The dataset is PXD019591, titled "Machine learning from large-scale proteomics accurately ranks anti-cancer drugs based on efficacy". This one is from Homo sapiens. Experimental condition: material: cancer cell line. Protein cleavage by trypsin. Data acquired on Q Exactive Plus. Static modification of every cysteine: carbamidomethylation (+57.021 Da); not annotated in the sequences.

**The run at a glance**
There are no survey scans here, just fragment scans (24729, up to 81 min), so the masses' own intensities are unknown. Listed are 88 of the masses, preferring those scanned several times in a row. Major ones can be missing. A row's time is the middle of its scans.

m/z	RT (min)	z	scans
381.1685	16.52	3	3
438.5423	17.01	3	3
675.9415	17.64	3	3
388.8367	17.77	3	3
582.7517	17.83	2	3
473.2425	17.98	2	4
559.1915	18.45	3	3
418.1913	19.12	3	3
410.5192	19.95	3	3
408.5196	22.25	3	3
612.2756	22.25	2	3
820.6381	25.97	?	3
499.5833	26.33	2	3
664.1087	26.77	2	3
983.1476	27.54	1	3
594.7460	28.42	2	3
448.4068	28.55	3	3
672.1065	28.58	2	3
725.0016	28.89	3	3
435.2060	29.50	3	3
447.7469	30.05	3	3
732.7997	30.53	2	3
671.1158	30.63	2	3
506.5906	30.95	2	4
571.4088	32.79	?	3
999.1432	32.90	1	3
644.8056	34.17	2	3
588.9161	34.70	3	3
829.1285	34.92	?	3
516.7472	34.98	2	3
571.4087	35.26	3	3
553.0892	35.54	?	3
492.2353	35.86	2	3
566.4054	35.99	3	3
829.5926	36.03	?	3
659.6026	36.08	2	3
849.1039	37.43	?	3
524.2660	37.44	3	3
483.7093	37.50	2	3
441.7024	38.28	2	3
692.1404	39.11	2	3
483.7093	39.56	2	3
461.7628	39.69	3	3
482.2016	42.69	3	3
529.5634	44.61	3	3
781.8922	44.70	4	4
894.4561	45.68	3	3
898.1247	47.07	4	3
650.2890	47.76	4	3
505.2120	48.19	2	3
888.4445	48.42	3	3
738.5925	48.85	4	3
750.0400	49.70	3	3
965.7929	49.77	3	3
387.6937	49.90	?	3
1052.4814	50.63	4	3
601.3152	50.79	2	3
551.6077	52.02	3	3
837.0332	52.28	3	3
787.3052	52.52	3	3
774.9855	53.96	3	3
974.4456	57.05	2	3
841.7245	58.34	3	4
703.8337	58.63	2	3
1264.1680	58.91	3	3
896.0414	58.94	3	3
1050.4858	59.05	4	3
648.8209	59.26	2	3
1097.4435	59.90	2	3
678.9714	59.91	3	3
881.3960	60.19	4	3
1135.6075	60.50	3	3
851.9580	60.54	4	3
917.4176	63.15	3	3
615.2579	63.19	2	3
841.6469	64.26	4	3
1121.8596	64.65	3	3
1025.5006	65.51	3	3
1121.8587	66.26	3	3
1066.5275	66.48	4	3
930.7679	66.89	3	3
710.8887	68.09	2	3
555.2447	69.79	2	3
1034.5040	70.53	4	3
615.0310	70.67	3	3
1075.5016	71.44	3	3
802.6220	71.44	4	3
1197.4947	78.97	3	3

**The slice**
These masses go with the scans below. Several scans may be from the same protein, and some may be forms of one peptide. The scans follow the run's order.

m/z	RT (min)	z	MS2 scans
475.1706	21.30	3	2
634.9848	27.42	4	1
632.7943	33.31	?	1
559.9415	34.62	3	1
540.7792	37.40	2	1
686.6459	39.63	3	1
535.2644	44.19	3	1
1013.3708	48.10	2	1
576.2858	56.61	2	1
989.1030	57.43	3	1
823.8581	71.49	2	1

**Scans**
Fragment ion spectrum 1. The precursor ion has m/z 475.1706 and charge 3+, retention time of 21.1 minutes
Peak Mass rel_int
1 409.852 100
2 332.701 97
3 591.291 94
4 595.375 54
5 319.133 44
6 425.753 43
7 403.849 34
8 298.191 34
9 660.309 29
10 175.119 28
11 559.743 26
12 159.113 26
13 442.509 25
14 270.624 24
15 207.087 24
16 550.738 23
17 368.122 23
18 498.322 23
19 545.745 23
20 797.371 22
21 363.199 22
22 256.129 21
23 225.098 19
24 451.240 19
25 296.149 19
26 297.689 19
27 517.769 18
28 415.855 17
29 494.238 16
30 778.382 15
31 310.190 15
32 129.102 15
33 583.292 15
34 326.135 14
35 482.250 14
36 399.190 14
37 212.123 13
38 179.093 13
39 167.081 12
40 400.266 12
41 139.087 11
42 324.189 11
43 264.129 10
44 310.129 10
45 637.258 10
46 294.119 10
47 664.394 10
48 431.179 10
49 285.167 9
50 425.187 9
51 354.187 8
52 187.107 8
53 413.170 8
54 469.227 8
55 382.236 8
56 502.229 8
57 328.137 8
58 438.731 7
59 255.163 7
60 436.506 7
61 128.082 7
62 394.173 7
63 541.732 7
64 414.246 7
Rank 1: HSHS(ph)HS(ph)PMSTR
Conf.: 70%
Competing matches: HS(ph)HSHS(ph)PMSTR [30%]
From: Transformer-2 protein homolog beta (TRA2B, P62995)
Fragment ions under the best match:
ion	m/z
y1	175.119
y3	363.199
y4	494.238
y5	591.291
y5^2	296.149
b2	225.098
y6-H3PO4	660.309
y7-H3PO4	797.371
y7-H3PO4^2	399.190
b2-H2O	207.087
b4-H3PO4	431.179
b6-H3PO4^2	368.122
prec-H3PO4^3	442.509

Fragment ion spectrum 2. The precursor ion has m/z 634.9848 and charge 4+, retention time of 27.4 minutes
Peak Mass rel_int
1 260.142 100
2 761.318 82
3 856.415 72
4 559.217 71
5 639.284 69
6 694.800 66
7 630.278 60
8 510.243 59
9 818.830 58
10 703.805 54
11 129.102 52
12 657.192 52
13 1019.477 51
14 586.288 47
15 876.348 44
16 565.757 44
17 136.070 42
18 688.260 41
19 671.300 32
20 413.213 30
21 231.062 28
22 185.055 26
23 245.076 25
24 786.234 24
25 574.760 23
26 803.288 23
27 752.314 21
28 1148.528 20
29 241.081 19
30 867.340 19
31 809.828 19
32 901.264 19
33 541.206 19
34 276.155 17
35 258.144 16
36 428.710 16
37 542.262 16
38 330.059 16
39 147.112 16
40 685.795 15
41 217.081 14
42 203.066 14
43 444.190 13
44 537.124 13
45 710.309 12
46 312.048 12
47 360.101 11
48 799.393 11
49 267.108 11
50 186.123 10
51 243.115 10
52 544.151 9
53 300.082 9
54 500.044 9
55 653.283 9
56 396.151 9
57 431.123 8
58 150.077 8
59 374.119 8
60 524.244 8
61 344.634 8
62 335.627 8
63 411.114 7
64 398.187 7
Rank 1: KMS(ph)DDEDDDEEEYGKEEHEK
Conf.: 99%
From: Transcription elongation factor SPT6 (SUPT6H, Q7KZ85)
Fragment ions:
ion	m/z
y1	147.112
y2	276.155
y3	413.213
y4	542.262
y5	671.300
y6	799.393
y7	856.415
y7^2	428.710
y8	1019.477
y8^2	510.243
y9	1148.528
y9^2	574.760
y10^2	639.284
y11^2	703.805
y12^2	761.318
y13^2	818.830
y14^2	876.348
b2	260.142
b5	657.192
b6	786.234
b7	901.264
y1-H2O	129.102
y2-H2O	258.144
y4-H2O	524.244
y5-H2O	653.283
y9-H2O^2	565.757
y10-H2O^2	630.278
y11-H2O^2	694.800
y12-H2O^2	752.314
y13-H2O^2	809.828
y14-H2O^2	867.340
b2-NH3	243.115
b4-H3PO4	444.190
b5-H3PO4	559.217
b6-H3PO4	688.260
b6-H3PO4^2	344.634
b7-H3PO4	803.288
internal GK	186.123
internal DD-CO	203.066
internal DE-CO	217.081
internal DD	231.062
internal DE	245.076
internal EH	267.108
internal DDE	360.101
internal DEE	374.119
internal EEH	396.151

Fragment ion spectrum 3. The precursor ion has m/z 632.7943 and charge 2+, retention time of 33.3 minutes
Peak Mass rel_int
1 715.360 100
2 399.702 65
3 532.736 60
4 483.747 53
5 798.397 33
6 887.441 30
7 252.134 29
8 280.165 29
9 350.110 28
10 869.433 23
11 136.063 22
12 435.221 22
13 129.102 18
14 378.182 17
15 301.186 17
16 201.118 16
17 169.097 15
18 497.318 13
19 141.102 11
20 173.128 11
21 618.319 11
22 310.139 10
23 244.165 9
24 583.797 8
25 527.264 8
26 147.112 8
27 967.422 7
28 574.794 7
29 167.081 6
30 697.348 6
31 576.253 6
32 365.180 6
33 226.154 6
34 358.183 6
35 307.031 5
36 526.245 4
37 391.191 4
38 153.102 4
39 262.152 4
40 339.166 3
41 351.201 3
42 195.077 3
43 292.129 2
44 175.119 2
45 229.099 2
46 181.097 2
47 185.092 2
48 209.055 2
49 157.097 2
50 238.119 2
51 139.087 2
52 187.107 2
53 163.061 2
Rank 1: LSPAT(ph)PTSEGPK
Conf.: 99%
From: Zinc finger protein 687 (ZNF687, Q8N1G0)
Fragment ions:
ion	m/z
y1	147.112
y2	244.165
y3	301.186
y7	715.360
y7^2	358.183
y9	967.422
y10^2	532.736
y11^2	576.253
y1-H2O	129.102
y2-H2O	226.154
y7-H2O	697.348
y8-H3PO4	798.397
y8-H3PO4^2	399.702
y9-H3PO4	869.433
y9-H3PO4^2	435.221
y10-H3PO4^2	483.747
y11-H3PO4^2	527.264
b3-H2O	280.165
b4-H2O	351.201
a2	173.128
prec-H3PO4^2	583.797
internal PA-CO	141.102
internal SP-CO	157.097
internal SP-H2O	167.081
internal PA	169.097
internal SP	185.092
internal PAT(ph)	350.110

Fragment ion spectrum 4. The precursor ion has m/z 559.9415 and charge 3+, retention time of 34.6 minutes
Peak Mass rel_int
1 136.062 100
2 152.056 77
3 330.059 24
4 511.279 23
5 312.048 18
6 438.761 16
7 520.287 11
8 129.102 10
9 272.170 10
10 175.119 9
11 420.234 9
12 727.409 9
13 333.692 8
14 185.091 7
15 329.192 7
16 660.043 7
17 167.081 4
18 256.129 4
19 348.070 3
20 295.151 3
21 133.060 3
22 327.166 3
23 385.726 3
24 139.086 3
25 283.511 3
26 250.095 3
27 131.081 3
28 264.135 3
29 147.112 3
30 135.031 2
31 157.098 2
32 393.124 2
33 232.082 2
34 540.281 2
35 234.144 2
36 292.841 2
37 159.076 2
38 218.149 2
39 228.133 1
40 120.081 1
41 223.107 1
Rank 1: KLDY(ph)GQHVVAGTPGR
Conf.: 35%
Competing matches: KLDYGQHVVAGT(ph)PGR [25%]
From: Eukaryotic initiation factor 4A-III (EIF4A3, P38919), if the peptide is right
Fragment ions under the best match:
ion	m/z
y1	175.119
y3	329.192
y10^2	511.279
y6-H2O	540.281

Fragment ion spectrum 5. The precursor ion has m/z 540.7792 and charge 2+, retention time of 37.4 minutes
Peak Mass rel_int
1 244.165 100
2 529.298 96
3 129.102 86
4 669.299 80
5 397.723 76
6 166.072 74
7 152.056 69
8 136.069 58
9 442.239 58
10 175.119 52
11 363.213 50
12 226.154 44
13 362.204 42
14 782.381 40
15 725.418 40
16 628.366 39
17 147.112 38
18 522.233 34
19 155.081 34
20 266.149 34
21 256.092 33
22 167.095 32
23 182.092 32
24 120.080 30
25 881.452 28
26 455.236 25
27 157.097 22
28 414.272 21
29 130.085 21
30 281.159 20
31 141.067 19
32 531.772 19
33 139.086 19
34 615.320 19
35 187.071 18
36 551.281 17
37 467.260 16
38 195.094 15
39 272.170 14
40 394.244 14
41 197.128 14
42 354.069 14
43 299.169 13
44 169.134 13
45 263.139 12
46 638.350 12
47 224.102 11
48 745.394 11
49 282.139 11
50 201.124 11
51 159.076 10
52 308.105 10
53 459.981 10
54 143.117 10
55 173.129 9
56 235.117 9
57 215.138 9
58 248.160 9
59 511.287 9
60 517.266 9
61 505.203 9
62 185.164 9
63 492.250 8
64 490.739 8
Rank 1: QAVIFCNTK
Conf.: 99%
From: Eukaryotic initiation factor 4A-III (EIF4A3, P38919)
Fragment ions:
ion	m/z
y1	147.112
y2	248.160
y3	362.204
y4	522.233
y5	669.299
y6	782.381
y7	881.452
b3	299.169
y1-H2O	129.102
y1-NH3	130.085
y4-NH3	505.203
b2-H2O	182.092
b3-H2O	281.159
b4-H2O	394.244
prec-H2O^2	531.772
imm. F	120.080

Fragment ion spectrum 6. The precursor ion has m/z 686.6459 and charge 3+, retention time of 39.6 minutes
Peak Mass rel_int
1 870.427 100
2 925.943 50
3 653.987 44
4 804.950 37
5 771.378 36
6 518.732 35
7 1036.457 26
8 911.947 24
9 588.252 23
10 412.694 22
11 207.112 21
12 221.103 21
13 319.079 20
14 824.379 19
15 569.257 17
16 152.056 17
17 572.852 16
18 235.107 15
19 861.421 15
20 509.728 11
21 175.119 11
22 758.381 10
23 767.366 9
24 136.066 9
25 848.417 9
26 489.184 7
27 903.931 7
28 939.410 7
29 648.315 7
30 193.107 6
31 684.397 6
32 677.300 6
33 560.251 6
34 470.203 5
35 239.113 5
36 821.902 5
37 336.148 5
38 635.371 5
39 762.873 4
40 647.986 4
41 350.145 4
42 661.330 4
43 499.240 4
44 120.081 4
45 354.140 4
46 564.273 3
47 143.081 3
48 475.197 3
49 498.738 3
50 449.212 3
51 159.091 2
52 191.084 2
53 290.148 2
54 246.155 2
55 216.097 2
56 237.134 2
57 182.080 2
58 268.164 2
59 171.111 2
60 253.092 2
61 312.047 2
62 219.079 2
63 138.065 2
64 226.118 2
Rank 1: HT(ph)PTPGIYMGRPTYGSSR
Conf.: 90%
From: Transformer-2 protein homolog beta (TRA2B, P62995)
Fragment ions:
ion	m/z
y1	175.119
y7	767.366
y14^2	771.378
y15^2	821.902
y16^2	870.427
b2	319.079
y16-H2O^2	861.421
y17-H3PO4^2	911.947
b2-H3PO4	221.103
prec-H3PO4^3	653.987
internal GI	171.111
internal PGI	268.164

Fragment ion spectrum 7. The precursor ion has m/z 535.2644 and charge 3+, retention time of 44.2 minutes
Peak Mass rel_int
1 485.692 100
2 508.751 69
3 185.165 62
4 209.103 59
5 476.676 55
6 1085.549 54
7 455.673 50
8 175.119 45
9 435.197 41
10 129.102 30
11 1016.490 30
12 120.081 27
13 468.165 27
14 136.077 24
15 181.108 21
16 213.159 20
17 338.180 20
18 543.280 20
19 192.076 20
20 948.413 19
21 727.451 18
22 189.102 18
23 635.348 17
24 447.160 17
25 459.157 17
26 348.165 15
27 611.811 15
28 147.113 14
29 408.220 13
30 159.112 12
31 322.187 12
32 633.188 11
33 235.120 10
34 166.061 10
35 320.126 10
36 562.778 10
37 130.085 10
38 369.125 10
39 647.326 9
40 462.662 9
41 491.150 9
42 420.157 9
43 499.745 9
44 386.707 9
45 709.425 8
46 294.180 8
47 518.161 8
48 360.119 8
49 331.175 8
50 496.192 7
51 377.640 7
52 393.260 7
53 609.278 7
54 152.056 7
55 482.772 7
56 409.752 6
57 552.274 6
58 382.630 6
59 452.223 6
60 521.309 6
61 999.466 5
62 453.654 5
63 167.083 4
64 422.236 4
Rank 1: VIAHPS(ph)FHNINFK
Conf.: 99%
From: Transcription elongation factor SPT6 (SUPT6H, Q7KZ85)
Fragment ions:
ion	m/z
y1	147.113
y2	294.180
y3	408.220
y4	521.309
y5	635.348
y6^2	386.707
b2	213.159
y1-H2O	129.102
y1-NH3	130.085
y9-H3PO4	1085.549
y9-H3PO4^2	543.280
y10-H3PO4^2	611.811
y11-H3PO4^2	647.326
a2	185.165
internal IAH	322.187
imm. F	120.081

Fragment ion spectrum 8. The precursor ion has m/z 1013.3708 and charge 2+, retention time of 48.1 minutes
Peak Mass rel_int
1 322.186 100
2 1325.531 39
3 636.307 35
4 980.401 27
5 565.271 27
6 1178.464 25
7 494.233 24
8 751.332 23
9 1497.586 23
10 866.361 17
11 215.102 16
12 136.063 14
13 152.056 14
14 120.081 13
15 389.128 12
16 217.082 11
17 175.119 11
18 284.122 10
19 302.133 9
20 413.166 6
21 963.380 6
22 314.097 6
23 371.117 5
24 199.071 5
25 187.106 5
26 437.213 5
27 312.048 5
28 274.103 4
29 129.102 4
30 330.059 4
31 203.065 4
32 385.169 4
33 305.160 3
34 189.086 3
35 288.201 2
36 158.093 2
Rank 1: VDSEGDFS(ph)ENDDAAGDFR
Conf.: 99%
From: A-kinase anchor protein 8 (AKAP8, O43823)
Fragment ions:
ion	m/z
y1	175.119
y2	322.186
y3	437.213
y4	494.233
y5	565.271
y6	636.307
y7	751.332
y8	866.361
y9	980.401
b2	215.102
b3	302.133
y1-NH3	158.093
y2-NH3	305.160
y9-NH3	963.380
y11-H3PO4	1178.464
y12-H3PO4	1325.531
y14-H3PO4	1497.586
b3-H2O	284.122
b4-H2O	413.166
a2	187.106
internal SE-CO	189.086
internal SE-H2O	199.071
internal DS	203.065
internal SE	217.082
internal SEG	274.103
internal DSEG	389.128
imm. F	120.081

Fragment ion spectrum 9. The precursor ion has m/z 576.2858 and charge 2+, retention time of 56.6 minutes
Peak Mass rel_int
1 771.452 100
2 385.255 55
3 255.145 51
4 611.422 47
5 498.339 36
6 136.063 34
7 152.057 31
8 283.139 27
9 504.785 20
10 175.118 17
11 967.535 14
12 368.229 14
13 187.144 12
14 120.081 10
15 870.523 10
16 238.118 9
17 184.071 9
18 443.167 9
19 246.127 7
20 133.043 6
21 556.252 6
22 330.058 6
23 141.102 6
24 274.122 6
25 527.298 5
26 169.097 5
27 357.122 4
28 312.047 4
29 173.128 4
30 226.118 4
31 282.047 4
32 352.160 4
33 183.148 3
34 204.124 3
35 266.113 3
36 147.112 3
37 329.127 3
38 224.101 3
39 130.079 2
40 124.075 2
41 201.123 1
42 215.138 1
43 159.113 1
Rank 1: NS(ph)VCIIPLR
Conf.: 99%
From: U3 small nucleolar RNA-interacting protein 2 (RRP9, O43818)
Fragment ions:
ion	m/z
y1	175.118
y3	385.255
y4	498.339
y5	611.422
y6	771.452
y7	870.523
b2	282.047
y3-NH3	368.229
b2-H3PO4	184.071
b3-H3PO4	283.139
b4-H3PO4	443.167
b5-H3PO4	556.252
prec-H3PO4^2	527.298
internal CI-CO	246.127
internal CI	274.122
imm. C(cam)	133.043

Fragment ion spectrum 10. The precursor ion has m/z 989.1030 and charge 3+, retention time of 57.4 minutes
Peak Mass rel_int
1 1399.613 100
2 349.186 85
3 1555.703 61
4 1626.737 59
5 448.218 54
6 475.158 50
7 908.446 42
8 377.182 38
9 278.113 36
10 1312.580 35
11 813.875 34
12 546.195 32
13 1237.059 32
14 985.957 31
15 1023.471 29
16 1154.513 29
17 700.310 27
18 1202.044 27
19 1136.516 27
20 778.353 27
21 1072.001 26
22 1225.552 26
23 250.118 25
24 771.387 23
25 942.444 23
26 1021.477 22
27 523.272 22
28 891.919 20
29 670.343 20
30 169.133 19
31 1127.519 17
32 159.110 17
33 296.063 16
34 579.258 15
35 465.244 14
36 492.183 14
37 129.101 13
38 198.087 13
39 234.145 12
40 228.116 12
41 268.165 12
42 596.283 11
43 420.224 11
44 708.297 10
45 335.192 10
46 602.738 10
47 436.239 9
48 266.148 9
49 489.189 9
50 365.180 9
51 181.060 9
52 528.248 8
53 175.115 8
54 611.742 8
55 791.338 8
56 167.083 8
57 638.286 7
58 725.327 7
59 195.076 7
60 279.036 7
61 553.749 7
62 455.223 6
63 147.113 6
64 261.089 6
Rank 1: QS(ph)PVAMETASTGVAGVSSAMDHTFSTTSK
Conf.: 99%
From: Reticulon-1 (RTN1, Q16799)
Fragment ions:
ion	m/z
y1	147.113
y2	234.145
y3	335.192
y4	436.239
y5	523.272
y6	670.343
y7	771.387
y8	908.446
y9	1023.471
y10	1154.513
y11	1225.552
y12	1312.580
y13	1399.613
y13^2	700.310
y15	1555.703
y15^2	778.353
y16	1626.737
y16^2	813.875
y18^2	891.919
y19^2	942.444
y20^2	985.957
y21^2	1021.477
y22^2	1072.001
y23^2	1136.516
y24^2	1202.044
b2	296.063
b4	492.183
y1-H2O	129.101
y23-H2O^2	1127.519
b2-H3PO4	198.087
b2-NH3	279.036
b4-NH3	475.158
b5-H3PO4	465.244
b5-NH3	546.195
b6-H3PO4	596.283
b7-H3PO4	725.327
internal ME	261.089
internal PVA	268.165
internal PVAME	528.248

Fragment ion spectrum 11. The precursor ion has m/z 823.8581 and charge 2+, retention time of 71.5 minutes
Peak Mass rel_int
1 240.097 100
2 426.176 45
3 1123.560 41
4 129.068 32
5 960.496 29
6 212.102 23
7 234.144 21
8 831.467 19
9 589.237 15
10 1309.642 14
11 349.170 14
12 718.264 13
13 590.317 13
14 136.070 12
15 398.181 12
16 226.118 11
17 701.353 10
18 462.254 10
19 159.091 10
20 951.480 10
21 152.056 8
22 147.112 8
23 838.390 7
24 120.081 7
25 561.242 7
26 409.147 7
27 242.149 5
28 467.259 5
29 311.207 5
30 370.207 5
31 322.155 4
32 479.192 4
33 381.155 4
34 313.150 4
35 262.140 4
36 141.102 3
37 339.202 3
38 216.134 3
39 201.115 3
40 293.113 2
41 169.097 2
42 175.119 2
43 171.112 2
Rank 1: (ac)-S(ph)QWYELQQLDSK
Conf.: 99%
From: Signal transducer and activator of transcription 1-alpha/beta (STAT1, P42224)
Fragment ions:
ion	m/z
y1	147.112
y2	234.144
y3	349.170
y4	462.254
y5	590.317
y8	960.496
y9	1123.560
y10	1309.642
y2-H2O	216.134
y6-NH3	701.353
b2-H3PO4	240.097
b3-H3PO4	426.176
b4-H3PO4	589.237
internal LQ	242.149
internal YE	293.113
internal LQQ	370.207
internal WYE	479.192
imm. W	159.091

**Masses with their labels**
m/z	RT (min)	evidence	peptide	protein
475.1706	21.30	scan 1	HSHS(ph)HS(ph)PMSTR (site uncertain)	TRA2B
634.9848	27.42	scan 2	KMS(ph)DDEDDDEEEYGKEEHEK	SUPT6H
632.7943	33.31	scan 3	LSPAT(ph)PTSEGPK	ZNF687
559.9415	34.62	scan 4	KLDY(ph)GQHVVAGTPGR (only a guess)	EIF4A3, if the peptide is right
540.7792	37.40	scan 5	QAVIFCNTK	EIF4A3
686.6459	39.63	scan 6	HT(ph)PTPGIYMGRPTYGSSR	TRA2B
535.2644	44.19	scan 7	VIAHPS(ph)FHNINFK	SUPT6H
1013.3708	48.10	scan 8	VDSEGDFS(ph)ENDDAAGDFR	AKAP8
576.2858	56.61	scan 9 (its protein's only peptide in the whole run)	NS(ph)VCIIPLR	RRP9 (rests on one peptide)
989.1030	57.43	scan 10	QS(ph)PVAMETASTGVAGVSSAMDHTFSTTSK	RTN1
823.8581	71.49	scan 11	(ac)-S(ph)QWYELQQLDSK	STAT1

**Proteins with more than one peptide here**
- Scans 1 and 6: 2 peptides of Transformer-2 protein homolog beta (TRA2B, P62995). These scans cover residues 94-104 and 200-217 of its 288 residues.
- Scans 2 and 7: 2 peptides of Transcription elongation factor SPT6 (SUPT6H, Q7KZ85). These scans cover residues 123-142 and 1329-1341 of its 1726 residues.